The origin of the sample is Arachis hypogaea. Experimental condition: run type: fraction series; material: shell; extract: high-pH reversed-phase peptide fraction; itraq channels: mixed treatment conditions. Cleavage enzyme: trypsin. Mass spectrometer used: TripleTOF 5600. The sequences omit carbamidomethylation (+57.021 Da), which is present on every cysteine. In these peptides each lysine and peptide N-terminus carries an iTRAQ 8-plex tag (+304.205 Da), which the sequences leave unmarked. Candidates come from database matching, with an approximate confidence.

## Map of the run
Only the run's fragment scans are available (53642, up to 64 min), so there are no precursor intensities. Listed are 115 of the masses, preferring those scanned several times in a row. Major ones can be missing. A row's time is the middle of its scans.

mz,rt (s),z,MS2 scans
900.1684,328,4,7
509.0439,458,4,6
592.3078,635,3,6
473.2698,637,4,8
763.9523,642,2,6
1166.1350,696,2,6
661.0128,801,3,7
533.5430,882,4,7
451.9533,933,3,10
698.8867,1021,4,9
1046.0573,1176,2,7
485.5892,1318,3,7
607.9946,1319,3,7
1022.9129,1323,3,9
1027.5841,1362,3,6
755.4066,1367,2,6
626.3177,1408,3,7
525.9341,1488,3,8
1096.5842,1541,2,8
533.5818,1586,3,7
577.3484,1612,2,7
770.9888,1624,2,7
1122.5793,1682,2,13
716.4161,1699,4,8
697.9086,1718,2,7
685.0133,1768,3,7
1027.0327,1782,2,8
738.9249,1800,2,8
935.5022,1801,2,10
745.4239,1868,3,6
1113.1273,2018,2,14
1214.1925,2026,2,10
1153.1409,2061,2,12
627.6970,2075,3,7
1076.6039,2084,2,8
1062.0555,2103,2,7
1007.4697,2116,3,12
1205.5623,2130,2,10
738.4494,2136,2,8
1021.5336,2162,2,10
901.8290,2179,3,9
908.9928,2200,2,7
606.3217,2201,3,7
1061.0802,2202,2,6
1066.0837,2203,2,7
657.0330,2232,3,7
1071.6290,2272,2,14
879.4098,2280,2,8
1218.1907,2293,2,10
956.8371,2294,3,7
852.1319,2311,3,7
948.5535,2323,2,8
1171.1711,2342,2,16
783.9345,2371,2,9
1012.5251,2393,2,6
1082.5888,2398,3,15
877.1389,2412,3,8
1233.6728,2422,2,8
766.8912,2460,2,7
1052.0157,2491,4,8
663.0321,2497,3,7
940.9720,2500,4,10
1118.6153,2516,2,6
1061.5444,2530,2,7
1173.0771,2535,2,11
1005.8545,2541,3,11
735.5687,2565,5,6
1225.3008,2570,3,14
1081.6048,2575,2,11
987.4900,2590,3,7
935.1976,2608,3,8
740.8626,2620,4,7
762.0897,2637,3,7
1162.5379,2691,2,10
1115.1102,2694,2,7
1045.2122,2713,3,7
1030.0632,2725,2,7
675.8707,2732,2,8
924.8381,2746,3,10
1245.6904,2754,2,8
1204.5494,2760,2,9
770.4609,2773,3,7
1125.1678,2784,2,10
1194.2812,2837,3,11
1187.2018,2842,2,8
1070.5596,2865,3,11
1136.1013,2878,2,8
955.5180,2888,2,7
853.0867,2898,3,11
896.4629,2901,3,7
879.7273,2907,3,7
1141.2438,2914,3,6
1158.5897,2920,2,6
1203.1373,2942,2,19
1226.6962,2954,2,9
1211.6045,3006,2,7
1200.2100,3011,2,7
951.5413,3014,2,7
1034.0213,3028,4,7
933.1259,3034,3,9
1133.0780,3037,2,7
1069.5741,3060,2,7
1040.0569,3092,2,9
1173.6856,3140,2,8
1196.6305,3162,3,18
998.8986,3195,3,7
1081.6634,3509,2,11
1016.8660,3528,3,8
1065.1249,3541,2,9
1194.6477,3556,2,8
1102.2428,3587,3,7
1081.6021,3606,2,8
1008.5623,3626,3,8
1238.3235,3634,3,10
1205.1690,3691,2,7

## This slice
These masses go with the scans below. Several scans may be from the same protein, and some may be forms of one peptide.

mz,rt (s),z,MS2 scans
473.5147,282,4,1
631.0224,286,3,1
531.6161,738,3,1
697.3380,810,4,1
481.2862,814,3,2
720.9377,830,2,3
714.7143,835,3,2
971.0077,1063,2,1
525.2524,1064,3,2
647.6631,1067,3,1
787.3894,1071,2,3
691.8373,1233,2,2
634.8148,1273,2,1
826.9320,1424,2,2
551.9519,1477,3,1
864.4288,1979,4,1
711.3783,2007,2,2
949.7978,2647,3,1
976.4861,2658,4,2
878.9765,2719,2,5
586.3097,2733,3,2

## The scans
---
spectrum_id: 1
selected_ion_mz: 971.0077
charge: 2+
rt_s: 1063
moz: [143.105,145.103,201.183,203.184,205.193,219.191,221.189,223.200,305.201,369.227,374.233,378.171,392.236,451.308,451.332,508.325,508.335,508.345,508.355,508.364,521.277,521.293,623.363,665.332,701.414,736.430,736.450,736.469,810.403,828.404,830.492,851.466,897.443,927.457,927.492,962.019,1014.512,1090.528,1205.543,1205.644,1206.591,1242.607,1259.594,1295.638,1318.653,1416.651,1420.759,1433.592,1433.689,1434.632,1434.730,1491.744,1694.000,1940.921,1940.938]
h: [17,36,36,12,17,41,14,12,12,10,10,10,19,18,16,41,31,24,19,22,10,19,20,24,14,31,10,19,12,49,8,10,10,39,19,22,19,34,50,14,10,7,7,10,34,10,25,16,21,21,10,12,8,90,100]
Fragment annotation: 451.31 y1 | 508.34 y2 | 623.36 y3 | 736.45 y4 | 851.47 y5 | 392.24 b1 | 521.29 b2 | 665.33 b4 | 828.40 b5 | 927.46 b6 | 1090.53 b7 | 1205.54 b8 | 1318.65 b9 | 1433.69 b10 | 810.40 b5-H2O | 1416.65 b10-NH3 | 962.02 p-H2O++
Assignment: SEGSYVYDIN(+0.98)GK (very high)
Source protein: Uncharacterized protein (Ahy_B03g067675, A0A445A7Q0)

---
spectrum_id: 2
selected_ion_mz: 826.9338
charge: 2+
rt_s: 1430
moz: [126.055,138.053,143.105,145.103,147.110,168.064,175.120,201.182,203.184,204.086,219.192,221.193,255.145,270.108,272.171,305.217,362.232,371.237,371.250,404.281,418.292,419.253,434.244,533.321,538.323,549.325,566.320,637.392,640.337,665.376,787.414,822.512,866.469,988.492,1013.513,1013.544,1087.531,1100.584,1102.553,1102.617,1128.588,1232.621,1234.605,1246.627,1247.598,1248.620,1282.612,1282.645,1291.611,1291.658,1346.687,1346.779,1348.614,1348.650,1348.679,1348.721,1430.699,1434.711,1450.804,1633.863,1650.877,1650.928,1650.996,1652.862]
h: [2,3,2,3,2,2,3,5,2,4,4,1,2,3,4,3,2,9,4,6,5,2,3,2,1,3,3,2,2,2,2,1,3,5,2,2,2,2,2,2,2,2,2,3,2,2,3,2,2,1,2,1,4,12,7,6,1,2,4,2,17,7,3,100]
Fragment annotation: 175.12 y1 | 272.17 y2 | 371.24 y3 | 640.34 y6 | 787.41 y7 | 988.49 y9 | 1234.61 y11 | 1291.66 y12 | 362.23 b1 | 419.25 b2 | 566.32 b3 | 866.47 b6 | 1013.54 b7 | 1282.65 b10 | 255.15 y2-NH3 | 538.32 a3 | 1652.86 p
Assignment: GGFVSNFPGDVPR (very high)
Source protein: protein-serine/threonine phosphatase (Ahy_B03g066170, A0A445A3G6)

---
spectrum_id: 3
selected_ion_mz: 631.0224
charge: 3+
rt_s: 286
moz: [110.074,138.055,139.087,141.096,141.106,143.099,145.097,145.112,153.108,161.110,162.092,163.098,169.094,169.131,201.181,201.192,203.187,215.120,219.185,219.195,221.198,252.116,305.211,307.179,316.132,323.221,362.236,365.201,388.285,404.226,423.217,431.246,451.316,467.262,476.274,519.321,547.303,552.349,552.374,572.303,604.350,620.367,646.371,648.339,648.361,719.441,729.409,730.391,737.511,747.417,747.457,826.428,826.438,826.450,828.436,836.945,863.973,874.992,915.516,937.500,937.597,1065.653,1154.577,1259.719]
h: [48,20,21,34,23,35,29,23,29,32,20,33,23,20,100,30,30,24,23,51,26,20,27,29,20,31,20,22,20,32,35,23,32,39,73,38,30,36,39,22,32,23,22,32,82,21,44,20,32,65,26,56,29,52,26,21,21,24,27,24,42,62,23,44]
Fragment annotation: 404.23 y4 | 365.20 y7++ | 826.44 y8 | 1154.58 y11 | 737.51 b1 | 937.60 b3 | 1065.65 b4 | 305.21 intact tag
Assignment: KAEQPPVEATGR (high)
Source protein: Selenoprotein H (Ahy_A06g030326, A0A445CVW9)

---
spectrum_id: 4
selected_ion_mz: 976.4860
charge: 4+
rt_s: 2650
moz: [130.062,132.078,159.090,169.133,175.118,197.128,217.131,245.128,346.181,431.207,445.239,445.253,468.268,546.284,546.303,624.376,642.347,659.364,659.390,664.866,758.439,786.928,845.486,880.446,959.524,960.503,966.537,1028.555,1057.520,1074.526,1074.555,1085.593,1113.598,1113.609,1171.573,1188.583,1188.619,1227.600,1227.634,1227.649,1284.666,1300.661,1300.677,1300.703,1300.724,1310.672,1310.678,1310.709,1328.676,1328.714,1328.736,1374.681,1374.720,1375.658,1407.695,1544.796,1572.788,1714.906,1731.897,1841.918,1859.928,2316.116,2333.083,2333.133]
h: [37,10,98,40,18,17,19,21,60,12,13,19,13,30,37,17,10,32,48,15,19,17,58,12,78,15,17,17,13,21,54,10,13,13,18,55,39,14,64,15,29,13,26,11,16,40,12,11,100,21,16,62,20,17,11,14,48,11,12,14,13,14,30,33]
Fragment annotation: 175.12 y1 | 346.18 y3 | 445.25 y4 | 546.30 y5 | 659.39 y6 | 758.44 y7 | 845.49 y8 | 959.52 y9 | 1074.56 y10 | 1188.58 y11 | 1374.68 y12 | 468.27 b1 | 624.38 b2 | 966.54 b6 | 1113.60 b7 | 1227.65 b8 | 1328.68 b9 | 1572.79 b11 | 1859.93 b13 | 2333.13 b18 | 642.35 y6-NH3 | 1057.52 y10-NH3 | 1171.57 y11-NH3 | 1310.68 b9-H2O | 1841.92 b13-H2O | 2316.12 b18-NH3 | 169.13 int(PV-CO) | 197.13 int(PV) | 217.13 int(PF-CO) | 245.13 int(PF) | 431.21 int(PFW) | 159.09 immonium W
Assignment: YRPSSAFNTPFWTTNSGNPVWNN(+0.98)NSVLTVGNR (low); else YRPSSAFNTPFWTTNSGNPVWNNN(+0.98)SVLTVGNR (low)
Positional isomers that this scan does not fully resolve.
Source protein: Catalase (Ahy_A08g037744, A0A445BRP0)

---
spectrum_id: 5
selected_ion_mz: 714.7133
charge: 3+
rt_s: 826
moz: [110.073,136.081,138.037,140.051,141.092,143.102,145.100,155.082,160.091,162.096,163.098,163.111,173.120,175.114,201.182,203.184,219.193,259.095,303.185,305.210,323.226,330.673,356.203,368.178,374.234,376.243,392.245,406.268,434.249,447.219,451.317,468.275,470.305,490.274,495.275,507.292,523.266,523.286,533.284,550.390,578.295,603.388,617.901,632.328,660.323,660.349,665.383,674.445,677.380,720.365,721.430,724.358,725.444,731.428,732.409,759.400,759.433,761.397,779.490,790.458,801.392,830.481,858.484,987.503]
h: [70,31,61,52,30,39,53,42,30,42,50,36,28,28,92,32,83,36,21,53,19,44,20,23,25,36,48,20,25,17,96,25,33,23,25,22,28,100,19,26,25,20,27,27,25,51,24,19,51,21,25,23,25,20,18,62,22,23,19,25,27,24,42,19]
Fragment annotation: 451.32 y1 | 392.25 b1 | 523.29 b2 | 660.35 b3 | 330.67 b3++ | 759.40 b4 | 858.48 b5 | 830.48 a5 | 368.18 int(MHV) | 110.07 immonium H
Assignment: SMHVVPGISYSNDK (low)
Source protein: Catalase (Ahy_A08g037744, A0A445BRP0), if the peptide is right

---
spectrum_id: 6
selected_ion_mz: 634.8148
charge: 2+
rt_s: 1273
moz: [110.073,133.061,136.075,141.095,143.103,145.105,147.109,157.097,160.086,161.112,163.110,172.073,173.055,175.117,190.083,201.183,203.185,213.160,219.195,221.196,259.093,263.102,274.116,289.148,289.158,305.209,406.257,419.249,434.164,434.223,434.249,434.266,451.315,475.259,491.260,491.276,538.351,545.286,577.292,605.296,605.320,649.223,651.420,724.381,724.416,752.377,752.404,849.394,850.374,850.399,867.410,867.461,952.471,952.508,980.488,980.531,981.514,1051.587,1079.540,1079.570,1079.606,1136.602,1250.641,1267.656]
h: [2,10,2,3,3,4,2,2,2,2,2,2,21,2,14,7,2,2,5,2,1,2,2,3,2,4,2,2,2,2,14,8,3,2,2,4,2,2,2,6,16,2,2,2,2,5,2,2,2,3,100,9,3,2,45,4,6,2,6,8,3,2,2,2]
Fragment annotation: 133.06 y1 | 190.08 y2 | 289.15 y3 | 434.25 b1 | 491.28 b2 | 605.32 b3 | 752.38 b4 | 867.41 b5 | 980.49 b6 | 1079.57 b7 | 1136.60 b8 | 172.07 y2-H2O | 173.06 y2-NH3 | 849.39 b5-H2O | 850.40 b5-NH3 | 406.26 a1 | 952.51 a6 | 157.10 int(VG) | 213.16 int(LV) | 263.10 int(FD) | 434.16 int(GNFD)
Assignment: EGNFDLVGN (very high)
Source protein: Catalase (Ahy_A08g037744, A0A445BRP0)

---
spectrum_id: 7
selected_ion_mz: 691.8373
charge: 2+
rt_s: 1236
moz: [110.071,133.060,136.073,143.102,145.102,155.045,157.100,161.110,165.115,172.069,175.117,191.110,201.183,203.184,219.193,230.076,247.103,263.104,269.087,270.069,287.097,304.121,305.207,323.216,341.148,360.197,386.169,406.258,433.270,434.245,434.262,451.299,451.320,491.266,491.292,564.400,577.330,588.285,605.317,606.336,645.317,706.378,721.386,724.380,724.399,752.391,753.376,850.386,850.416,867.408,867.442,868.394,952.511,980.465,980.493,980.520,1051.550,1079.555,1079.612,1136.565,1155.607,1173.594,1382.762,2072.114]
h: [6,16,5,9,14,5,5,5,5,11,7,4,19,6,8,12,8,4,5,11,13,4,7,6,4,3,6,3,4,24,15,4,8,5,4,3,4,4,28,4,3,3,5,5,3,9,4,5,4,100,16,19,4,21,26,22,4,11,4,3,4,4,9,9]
Against scan 6, the neutral mass is about 114.05 Da heavier. The peaks in common include that scan's b2, b3, b4, b5, b6, b7 and y1. Moved by the same mass: scan 6's y2 to 304.12 (y3 here).
Fragment annotation: 133.06 y1 | 247.10 y2 | 304.12 y3 | 434.26 b1 | 491.27 b2 | 605.32 b3 | 752.39 b4 | 867.41 b5 | 980.49 b6 | 1079.56 b7 | 1136.57 b8 | 230.08 y2-NH3 | 287.10 y3-NH3 | 386.17 y4-NH3 | 588.29 b3-NH3 | 850.39 b5-NH3 | 406.26 a1 | 577.33 a3 | 263.10 int(FD)
Assignment: EGNFDLVGNN (very high)
Source protein: Catalase (Ahy_A08g037744, A0A445BRP0)

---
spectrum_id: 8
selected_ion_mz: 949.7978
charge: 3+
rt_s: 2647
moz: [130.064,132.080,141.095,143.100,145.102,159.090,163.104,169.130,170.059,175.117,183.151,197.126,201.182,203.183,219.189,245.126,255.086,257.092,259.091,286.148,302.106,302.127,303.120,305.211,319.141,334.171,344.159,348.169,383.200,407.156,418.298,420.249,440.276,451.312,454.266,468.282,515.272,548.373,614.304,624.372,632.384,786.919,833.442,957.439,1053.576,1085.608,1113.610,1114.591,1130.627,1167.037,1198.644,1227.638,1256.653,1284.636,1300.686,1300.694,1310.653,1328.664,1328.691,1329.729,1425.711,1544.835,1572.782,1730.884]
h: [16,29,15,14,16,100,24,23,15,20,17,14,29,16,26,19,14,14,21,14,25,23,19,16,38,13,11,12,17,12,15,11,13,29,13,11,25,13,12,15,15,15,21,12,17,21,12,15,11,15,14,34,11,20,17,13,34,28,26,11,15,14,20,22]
Fragment annotation: 319.14 y2 | 468.28 b1 | 624.37 b2 | 1113.61 b7 | 1227.64 b8 | 1328.69 b9 | 1572.78 b11 | 786.92 b11++ | 440.28 a1 | 1085.61 a7 | 1300.69 a9 | 159.09 immonium W | 305.21 intact tag
Assignment: YRPSSAFNTPFWTTNSGNPVWN (moderate)
Source protein: Catalase (Ahy_A08g037744, A0A445BRP0), if the peptide is right

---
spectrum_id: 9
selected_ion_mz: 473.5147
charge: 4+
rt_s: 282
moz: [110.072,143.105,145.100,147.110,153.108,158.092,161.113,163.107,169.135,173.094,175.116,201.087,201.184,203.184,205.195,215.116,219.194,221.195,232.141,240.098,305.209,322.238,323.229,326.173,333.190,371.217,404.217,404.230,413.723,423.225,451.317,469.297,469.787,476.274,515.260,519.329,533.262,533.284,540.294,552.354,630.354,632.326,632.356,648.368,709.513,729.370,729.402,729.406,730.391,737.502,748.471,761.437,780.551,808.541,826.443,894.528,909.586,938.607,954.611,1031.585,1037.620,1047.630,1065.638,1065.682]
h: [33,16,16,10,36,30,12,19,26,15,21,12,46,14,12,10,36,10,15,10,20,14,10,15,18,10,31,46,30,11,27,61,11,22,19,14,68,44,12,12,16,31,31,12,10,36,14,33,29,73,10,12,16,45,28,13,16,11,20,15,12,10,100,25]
Same neutral mass as scan 3, at another charge and at about the same time. Shared peaks include that scan's b1, b4, y4 and y8.
Fragment annotation: 175.12 y1 | 232.14 y2 | 333.19 y3 | 404.23 y4 | 533.26 y5 | 632.33 y6 | 729.40 y7 | 826.44 y8 | 413.72 y8++ | 737.50 b1 | 808.54 b2 | 469.30 b3++ | 1065.64 b4 | 158.09 y1-NH3 | 215.12 y2-NH3 | 515.26 y5-H2O | 1047.63 b4-H2O | 709.51 a1 | 780.55 a2 | 909.59 a3 | 201.09 int(AE) | 305.21 intact tag
Assignment: KAEQPPVEATGR (very high)
Source protein: Selenoprotein H (Ahy_A06g030326, A0A445CVW9)

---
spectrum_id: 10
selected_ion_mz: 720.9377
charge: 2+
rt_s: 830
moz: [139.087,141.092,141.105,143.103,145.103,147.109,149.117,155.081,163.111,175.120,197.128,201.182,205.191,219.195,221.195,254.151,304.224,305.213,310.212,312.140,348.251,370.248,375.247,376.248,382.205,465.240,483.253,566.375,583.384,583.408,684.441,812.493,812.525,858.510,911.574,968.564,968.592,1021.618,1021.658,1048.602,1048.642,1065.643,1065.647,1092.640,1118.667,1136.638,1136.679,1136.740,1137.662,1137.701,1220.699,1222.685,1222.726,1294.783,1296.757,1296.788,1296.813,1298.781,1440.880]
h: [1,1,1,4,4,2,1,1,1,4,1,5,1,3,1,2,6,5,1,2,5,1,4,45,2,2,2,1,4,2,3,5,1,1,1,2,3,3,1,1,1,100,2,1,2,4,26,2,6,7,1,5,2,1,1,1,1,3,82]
Fragment annotation: 175.12 y1 | 583.38 y5 | 684.44 y6 | 812.49 y7 | 911.57 y8 | 968.59 y9 | 1065.64 y10 | 376.25 b1 | 858.51 b6 | 370.25 y3-NH3 | 566.38 y5-NH3 | 1048.60 y10-NH3 | 348.25 a1 | 1440.88 p | 155.08 int(PG) | 197.13 int(PV) | 254.15 int(PGV) | 310.21 int(PVI) | 483.25 int(PGVQT) | 305.21 intact tag
Assignment: APGVQTPVIVR (very high)
Source protein: Catalase (Ahy_A08g037744, A0A445BRP0)

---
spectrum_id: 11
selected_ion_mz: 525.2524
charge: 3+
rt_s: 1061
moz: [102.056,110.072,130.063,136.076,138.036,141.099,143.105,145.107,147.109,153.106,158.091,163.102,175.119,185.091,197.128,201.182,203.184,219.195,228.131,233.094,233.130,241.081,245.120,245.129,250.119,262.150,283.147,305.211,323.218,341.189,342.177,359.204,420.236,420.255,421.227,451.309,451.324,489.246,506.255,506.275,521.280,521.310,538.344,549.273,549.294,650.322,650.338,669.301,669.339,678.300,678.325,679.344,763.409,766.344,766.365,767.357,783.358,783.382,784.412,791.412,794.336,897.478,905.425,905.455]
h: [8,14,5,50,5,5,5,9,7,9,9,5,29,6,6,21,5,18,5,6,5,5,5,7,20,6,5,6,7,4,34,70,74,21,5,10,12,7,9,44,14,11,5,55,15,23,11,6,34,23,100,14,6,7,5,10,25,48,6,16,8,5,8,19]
Fragment annotation: 175.12 y1 | 262.15 y2 | 359.20 y3 | 506.28 y4 | 669.34 y5 | 783.38 y6 | 420.24 b1 | 549.27 b2 | 678.33 b3 | 791.41 b4 | 905.46 b5 | 158.09 y1-NH3 | 245.12 y2-NH3 | 341.19 y3-H2O | 342.18 y3-NH3 | 489.25 y4-NH3 | 245.13 y4-NH3++ | 766.34 y6-NH3 | 521.28 a2 | 650.32 a3 | 763.41 a4 | 185.09 int(PS) | 102.06 immonium E | 136.08 immonium Y | 305.21 intact tag
Assignment: DEEINYFPSR (very high)
Source protein: a variant or close relative of Catalase (Ahy_A08g037744, A0A445BRP0)

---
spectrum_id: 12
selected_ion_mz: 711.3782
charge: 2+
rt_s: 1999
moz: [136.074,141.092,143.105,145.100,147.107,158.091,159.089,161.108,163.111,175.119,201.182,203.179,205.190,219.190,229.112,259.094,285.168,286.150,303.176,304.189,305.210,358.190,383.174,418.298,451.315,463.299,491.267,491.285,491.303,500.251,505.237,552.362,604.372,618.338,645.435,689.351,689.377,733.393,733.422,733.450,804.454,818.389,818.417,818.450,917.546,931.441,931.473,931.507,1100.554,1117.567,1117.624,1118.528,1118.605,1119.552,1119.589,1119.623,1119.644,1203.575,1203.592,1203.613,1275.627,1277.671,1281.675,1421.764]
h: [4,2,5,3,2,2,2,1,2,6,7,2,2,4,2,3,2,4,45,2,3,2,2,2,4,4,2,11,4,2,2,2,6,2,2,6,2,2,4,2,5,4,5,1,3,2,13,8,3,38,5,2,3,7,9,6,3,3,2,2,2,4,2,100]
Fragment annotation: 175.12 y1 | 303.18 y2 | 505.24 y4 | 689.35 y6 | 818.39 y7 | 931.47 y8 | 491.29 b1 | 604.37 b2 | 733.42 b3 | 804.45 b4 | 917.55 b5 | 1119.59 b7 | 158.09 y1-NH3 | 286.15 y2-NH3 | 463.30 a1 | 1421.76 p | 159.09 immonium W | 305.21 intact tag
Assignment: WIEALSDQR (very high)
Source protein: Catalase (Ahy_A08g037744, A0A445BRP0)

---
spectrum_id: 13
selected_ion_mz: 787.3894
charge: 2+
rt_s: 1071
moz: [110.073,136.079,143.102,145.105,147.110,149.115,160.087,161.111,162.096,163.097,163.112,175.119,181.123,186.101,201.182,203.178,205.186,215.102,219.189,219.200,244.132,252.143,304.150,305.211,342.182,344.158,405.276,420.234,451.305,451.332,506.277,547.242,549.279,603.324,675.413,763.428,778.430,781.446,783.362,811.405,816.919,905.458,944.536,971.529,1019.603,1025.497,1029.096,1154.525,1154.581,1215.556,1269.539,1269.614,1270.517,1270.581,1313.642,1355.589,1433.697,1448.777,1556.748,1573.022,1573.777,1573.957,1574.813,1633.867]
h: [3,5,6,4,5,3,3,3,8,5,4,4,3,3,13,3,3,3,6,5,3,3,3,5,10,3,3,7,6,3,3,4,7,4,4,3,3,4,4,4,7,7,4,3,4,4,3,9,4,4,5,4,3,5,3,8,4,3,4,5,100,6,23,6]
Same neutral mass as scan 11, in a different charge state and at about the same time. The peaks in common include scan 11's b1, b2, b5, y1 and y4.
Fragment annotation: 175.12 y1 | 506.28 y4 | 1025.50 y8 | 420.23 b1 | 549.28 b2 | 905.46 b5 | 342.18 y3-NH3 | 1573.78 p | 305.21 intact tag
Assignment: DEEINYFPSR (high)
Source protein: a variant or close relative of Catalase (Ahy_A08g037744, A0A445BRP0)

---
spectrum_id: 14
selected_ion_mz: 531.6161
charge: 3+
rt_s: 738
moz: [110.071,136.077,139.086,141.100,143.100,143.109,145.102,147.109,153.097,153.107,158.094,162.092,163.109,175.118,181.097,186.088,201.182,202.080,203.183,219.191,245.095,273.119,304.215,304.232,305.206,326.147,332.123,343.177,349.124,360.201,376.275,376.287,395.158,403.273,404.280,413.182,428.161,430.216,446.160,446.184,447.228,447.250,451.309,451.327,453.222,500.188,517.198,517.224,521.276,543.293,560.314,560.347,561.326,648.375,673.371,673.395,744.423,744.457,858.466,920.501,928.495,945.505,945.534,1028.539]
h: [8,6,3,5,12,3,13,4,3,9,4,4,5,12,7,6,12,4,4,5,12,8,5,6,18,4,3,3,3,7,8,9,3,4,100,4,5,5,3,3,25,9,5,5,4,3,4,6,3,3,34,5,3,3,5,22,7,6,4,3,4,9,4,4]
Fragment annotation: 175.12 y1 | 360.20 y3 | 447.23 y4 | 560.31 y5 | 673.40 y6 | 744.42 y7 | 858.47 y8 | 945.51 y9 | 404.28 b1 | 648.38 b3 | 158.09 y1-NH3 | 343.18 y3-NH3 | 543.29 y5-NH3 | 928.50 y9-NH3 | 1028.54 y10-CH4SO | 376.29 a1 | 186.09 int(NA) | 202.08 int(SN) | 245.10 int(PM(+15.99)) | 273.12 int(SNA)
Assignment: VPM(+15.99)SNALISGQR (very high)
Source protein: Catalase (Ahy_A08g037744, A0A445BRP0)

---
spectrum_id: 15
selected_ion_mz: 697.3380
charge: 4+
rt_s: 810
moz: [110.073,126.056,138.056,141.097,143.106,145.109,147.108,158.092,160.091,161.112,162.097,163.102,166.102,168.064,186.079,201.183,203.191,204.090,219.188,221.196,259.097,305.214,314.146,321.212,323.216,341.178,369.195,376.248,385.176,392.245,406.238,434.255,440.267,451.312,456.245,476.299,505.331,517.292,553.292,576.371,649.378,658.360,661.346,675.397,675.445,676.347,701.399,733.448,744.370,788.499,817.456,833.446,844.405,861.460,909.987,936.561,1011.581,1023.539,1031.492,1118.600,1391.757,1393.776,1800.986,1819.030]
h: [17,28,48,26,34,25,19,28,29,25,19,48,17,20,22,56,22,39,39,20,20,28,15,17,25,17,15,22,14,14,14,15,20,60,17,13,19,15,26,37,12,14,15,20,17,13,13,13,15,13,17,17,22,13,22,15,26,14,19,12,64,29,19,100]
Fragment annotation: no assignments
Assignment: unknown

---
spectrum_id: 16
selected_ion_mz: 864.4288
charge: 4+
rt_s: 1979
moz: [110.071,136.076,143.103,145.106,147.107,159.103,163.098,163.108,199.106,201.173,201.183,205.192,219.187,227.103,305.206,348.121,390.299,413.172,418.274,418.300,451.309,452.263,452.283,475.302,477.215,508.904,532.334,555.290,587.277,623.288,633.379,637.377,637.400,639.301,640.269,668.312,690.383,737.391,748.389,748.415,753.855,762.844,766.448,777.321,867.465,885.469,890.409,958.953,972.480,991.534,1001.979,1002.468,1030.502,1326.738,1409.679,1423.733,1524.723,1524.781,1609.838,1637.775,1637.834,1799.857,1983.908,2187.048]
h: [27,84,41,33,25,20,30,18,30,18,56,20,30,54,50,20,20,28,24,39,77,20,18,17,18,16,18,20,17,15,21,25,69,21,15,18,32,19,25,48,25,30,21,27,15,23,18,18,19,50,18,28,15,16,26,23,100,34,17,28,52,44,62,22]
Fragment annotation: 451.31 y1 | 637.40 y2 | 766.45 y3 | 418.30 b1 | 532.33 b3 | 633.38 b4 | 748.42 b5 | 885.47 b6 | 555.29 b8++ | 1524.72 b12 | 1637.83 b13 | 639.30 b15+++ | 1001.98 b16++ | 668.31 b16+++ | 2187.05 b18 | 1409.68 b24++ | 1799.86 y13-H2O | 867.47 b6-H2O | 753.86 b12-H2O++ | 390.30 a1 | 199.11 int(PE-CO) | 227.10 int(PE) | 110.07 immonium H | 136.08 immonium Y
Assignment: IGGTN(+0.98)HSHATQDLYDSIAAGNYPEWK (very high)
Source protein: Catalase (Ahy_A08g037744, A0A445BRP0)

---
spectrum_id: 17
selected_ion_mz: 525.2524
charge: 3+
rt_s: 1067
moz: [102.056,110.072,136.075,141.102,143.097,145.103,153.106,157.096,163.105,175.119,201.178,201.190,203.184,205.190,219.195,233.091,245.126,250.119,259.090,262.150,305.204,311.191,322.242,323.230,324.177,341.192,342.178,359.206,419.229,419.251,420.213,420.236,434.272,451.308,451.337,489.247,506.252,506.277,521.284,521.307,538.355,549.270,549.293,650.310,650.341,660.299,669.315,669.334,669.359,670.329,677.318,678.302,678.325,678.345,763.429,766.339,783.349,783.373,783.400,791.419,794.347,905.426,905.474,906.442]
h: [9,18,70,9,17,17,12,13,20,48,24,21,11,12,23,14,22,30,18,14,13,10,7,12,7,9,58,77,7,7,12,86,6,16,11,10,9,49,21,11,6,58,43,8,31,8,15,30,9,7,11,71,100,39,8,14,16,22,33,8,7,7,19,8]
The same precursor as scan 11 and at about the same time. Shared peaks include scan 11's b3, b4, y1, y2, y3, y4, y5 and y6.
Fragment annotation: 175.12 y1 | 262.15 y2 | 359.21 y3 | 506.28 y4 | 669.33 y5 | 783.37 y6 | 420.24 b1 | 549.29 b2 | 678.33 b3 | 791.42 b4 | 245.13 y2-NH3 | 341.19 y3-H2O | 342.18 y3-NH3 | 489.25 y4-NH3 | 766.34 y6-NH3 | 521.28 a2 | 650.34 a3 | 259.09 int(EE) | 102.06 immonium E | 136.08 immonium Y
Assignment: DEEINYFPSR (very high)
Source protein: a variant or close relative of Catalase (Ahy_A08g037744, A0A445BRP0)

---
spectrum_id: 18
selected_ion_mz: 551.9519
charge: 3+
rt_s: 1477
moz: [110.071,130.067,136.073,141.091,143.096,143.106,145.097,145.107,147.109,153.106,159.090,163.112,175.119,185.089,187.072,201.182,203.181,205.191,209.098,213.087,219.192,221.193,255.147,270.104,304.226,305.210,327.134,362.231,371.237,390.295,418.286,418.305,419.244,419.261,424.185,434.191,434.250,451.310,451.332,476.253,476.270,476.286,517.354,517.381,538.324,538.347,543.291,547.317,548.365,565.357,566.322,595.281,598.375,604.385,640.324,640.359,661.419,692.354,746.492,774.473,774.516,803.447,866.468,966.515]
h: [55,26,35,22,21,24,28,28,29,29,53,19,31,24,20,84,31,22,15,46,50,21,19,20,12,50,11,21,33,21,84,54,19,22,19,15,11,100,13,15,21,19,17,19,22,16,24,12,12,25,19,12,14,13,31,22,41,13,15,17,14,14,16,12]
Fragment annotation: 175.12 y1 | 371.24 y3 | 543.29 y5 | 362.23 b1 | 419.26 b2 | 566.32 b3 | 866.47 b6 | 255.15 y2-NH3 | 538.32 a3 | 305.21 intact tag
Assignment: GGFVSNFPGDVPR selected as M+1 (low)
Source protein: protein-serine/threonine phosphatase (Ahy_B03g066170, A0A445A3G6), if the peptide is right

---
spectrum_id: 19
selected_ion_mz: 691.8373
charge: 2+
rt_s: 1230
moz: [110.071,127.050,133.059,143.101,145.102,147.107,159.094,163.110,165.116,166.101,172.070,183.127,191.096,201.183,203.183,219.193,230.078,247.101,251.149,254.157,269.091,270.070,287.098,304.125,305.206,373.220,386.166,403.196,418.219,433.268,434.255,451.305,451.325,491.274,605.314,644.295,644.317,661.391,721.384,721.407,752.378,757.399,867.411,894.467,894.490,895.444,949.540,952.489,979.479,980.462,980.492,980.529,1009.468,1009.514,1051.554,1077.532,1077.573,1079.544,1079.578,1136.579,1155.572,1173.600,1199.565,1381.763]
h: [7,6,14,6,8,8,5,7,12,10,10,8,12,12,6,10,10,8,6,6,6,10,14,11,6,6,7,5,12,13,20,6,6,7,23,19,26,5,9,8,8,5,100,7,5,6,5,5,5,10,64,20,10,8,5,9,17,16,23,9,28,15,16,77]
The same precursor as scan 7 and at about the same time. Shared peaks include that scan's b4, b5, b6, b7, b8, y1, y2 and y3.
Fragment annotation: 133.06 y1 | 247.10 y2 | 304.13 y3 | 403.20 y4 | 434.26 b1 | 491.27 b2 | 605.31 b3 | 752.38 b4 | 867.41 b5 | 980.49 b6 | 1079.58 b7 | 1136.58 b8 | 230.08 y2-NH3 | 287.10 y3-NH3 | 386.17 y4-NH3
Assignment: EGNFDLVGNN (very high)
Source protein: Catalase (Ahy_A08g037744, A0A445BRP0)

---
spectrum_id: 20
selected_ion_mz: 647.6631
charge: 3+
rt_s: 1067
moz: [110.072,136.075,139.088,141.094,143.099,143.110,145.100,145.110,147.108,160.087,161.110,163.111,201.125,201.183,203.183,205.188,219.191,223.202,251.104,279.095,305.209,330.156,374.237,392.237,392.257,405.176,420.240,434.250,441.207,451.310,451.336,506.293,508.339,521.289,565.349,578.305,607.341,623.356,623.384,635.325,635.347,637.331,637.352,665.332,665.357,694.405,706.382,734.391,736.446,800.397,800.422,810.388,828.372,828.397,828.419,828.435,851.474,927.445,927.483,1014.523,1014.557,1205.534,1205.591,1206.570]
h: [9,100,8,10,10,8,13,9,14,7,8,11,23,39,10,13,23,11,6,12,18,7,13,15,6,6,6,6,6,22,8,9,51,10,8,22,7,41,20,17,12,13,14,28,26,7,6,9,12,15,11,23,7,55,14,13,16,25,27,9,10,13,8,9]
Same neutral mass as scan 1, in a different charge state and at about the same time. Recurring here: that scan's b4, b5, b8, y1, y2, y3, y4 and y5.
Fragment annotation: 451.31 y1 | 508.34 y2 | 623.36 y3 | 736.45 y4 | 851.47 y5 | 1014.56 y6 | 392.24 b1 | 521.29 b2 | 578.31 b3 | 665.33 b4 | 828.40 b5 | 927.48 b6 | 1205.53 b8 | 810.39 b5-H2O | 279.10 int(YD) | 136.08 immonium Y | 305.21 intact tag
Assignment: SEGSYVYDIN(+0.98)GK (very high)
Source protein: Uncharacterized protein (Ahy_B03g067675, A0A445A7Q0)

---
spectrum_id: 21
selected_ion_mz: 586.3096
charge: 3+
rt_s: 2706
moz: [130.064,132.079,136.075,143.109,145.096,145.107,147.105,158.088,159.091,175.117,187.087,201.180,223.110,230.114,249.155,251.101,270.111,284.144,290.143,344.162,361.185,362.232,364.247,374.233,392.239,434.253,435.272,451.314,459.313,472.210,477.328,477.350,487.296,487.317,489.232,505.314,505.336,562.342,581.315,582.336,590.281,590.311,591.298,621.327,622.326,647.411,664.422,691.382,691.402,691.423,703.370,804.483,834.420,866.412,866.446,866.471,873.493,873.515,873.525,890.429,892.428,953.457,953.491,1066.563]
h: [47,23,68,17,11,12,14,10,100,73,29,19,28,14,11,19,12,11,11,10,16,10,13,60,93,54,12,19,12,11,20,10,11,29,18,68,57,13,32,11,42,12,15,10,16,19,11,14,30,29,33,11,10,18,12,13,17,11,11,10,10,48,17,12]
Fragment annotation: 175.12 y1 | 290.14 y2 | 361.19 y3 | 489.23 y4 | 590.28 y5 | 703.37 y6 | 866.45 y7 | 953.46 y8 | 1066.56 y9 | 392.24 b1 | 505.34 b2 | 691.40 b3 | 804.48 b4 | 344.16 y3-NH3 | 472.21 y4-NH3 | 487.32 b2-H2O | 873.52 b5-H2O | 364.25 a1 | 477.33 a2 | 251.10 int(SY) | 136.08 immonium Y | 159.09 immonium W
Assignment: SIWISYLTQADR (very high)
Source protein: Catalase (Ahy_A08g037744, A0A445BRP0)

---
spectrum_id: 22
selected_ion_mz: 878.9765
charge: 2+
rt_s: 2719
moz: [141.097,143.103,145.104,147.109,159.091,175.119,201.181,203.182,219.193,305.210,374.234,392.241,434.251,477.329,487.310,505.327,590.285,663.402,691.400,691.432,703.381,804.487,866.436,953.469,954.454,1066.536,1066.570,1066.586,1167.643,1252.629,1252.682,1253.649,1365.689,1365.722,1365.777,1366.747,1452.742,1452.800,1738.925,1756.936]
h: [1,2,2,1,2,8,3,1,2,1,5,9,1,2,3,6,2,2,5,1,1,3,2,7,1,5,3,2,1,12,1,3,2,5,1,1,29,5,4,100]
The same neutral mass as scan 21, at another charge and at about the same time. The peaks in common include that scan's b3, b4, y1, y5, y6, y7, y8 and y9.
Fragment annotation: 175.12 y1 | 590.29 y5 | 703.38 y6 | 866.44 y7 | 953.47 y8 | 1066.57 y9 | 1252.63 y10 | 1365.72 y11 | 392.24 b1 | 505.33 b2 | 691.40 b3 | 804.49 b4 | 487.31 b2-H2O | 477.33 a2 | 663.40 a3 | 159.09 immonium W | 305.21 intact tag
Assignment: SIWISYLTQADR (very high)
Source protein: Catalase (Ahy_A08g037744, A0A445BRP0)

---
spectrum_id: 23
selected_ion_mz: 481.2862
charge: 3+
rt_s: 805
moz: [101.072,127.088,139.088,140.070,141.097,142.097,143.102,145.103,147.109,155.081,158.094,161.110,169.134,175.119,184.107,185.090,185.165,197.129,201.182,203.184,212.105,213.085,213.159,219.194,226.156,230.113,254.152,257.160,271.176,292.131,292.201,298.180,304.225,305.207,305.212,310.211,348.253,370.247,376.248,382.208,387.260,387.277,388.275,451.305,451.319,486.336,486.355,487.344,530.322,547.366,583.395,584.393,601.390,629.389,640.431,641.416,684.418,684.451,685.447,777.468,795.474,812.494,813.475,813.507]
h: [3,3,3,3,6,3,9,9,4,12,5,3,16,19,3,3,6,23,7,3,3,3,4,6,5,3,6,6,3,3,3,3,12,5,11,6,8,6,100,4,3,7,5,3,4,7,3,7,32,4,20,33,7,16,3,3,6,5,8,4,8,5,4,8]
Fragment annotation: 175.12 y1 | 387.28 y3 | 486.34 y4 | 583.40 y5 | 292.20 y5++ | 684.45 y6 | 812.49 y7 | 376.25 b1 | 530.32 b3 | 629.39 b4 | 158.09 y1-NH3 | 257.16 y2-NH3 | 370.25 y3-NH3 | 795.47 y7-NH3 | 348.25 a1 | 127.09 int(PG-CO) | 155.08 int(PG) | 169.13 int(PV-CO) | 185.17 int(VI-CO) | 197.13 int(PV) | 212.11 int(QT-H2O) | 213.16 int(VI) | 230.11 int(QT) | 310.21 int(PVI) | 382.21 int(PGVQ) | 101.07 immonium Q | 305.21 intact tag | 584.39 y5 M+1
Assignment: APGVQTPVIVR selected as M+1 (moderate); else APGVQ(+0.98)TPVIVR (very low)
The extra dalton could be deamidation or an isotope peak.
Source protein: Catalase (Ahy_A08g037744, A0A445BRP0)

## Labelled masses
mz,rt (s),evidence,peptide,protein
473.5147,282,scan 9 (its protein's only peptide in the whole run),KAEQPPVEATGR,Selenoprotein H (A0A445CVW9) (rests on one peptide)
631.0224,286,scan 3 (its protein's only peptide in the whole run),KAEQPPVEATGR,Selenoprotein H (A0A445CVW9) (rests on one peptide)
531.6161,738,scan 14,VPM(+15.99)SNALISGQR,Catalase (A0A445BRP0)
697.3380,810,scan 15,not assigned,-
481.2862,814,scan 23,APGVQTPVIVR selected as M+1 (uncertain),Catalase (A0A445BRP0)
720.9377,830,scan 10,APGVQTPVIVR,Catalase (A0A445BRP0)
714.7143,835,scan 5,SMHVVPGISYSNDK (uncertain),"Catalase (A0A445BRP0), if the peptide is right"
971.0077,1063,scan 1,SEGSYVYDIN(+0.98)GK,Uncharacterized protein (A0A445A7Q0)
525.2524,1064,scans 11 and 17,DEEINYFPSR,a variant or close relative of Catalase (A0A445BRP0)
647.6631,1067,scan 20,SEGSYVYDIN(+0.98)GK,Uncharacterized protein (A0A445A7Q0)
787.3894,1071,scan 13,DEEINYFPSR,a variant or close relative of Catalase (A0A445BRP0)
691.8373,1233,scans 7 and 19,EGNFDLVGNN,Catalase (A0A445BRP0)
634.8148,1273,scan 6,EGNFDLVGN,Catalase (A0A445BRP0)
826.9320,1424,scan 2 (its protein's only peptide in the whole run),GGFVSNFPGDVPR,protein-serine/threonine phosphatase (A0A445A3G6) (rests on one peptide)
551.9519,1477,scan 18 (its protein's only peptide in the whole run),GGFVSNFPGDVPR selected as M+1 (only a guess),"protein-serine/threonine phosphatase (A0A445A3G6), if the peptide is right (rests on one peptide)"
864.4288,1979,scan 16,IGGTN(+0.98)HSHATQDLYDSIAAGNYPEWK,Catalase (A0A445BRP0)
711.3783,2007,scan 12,WIEALSDQR,Catalase (A0A445BRP0)
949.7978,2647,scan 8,YRPSSAFNTPFWTTNSGNPVWN (uncertain),"Catalase (A0A445BRP0), if the peptide is right"
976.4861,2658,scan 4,YRPSSAFNTPFWTTNSGNPVWNN(+0.98)NSVLTVGNR (site uncertain),Catalase (A0A445BRP0)
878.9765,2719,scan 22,SIWISYLTQADR,Catalase (A0A445BRP0)
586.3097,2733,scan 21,SIWISYLTQADR,Catalase (A0A445BRP0)

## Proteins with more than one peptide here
- Scans 4, 6, 7, 10, 11, 12, 13, 14, 16, 17, 19, 21, 22 and 23: 9 peptides of Catalase (Ahy_A08g037744, A0A445BRP0) or of its close relatives. Scans 5 and 8 may belong here too.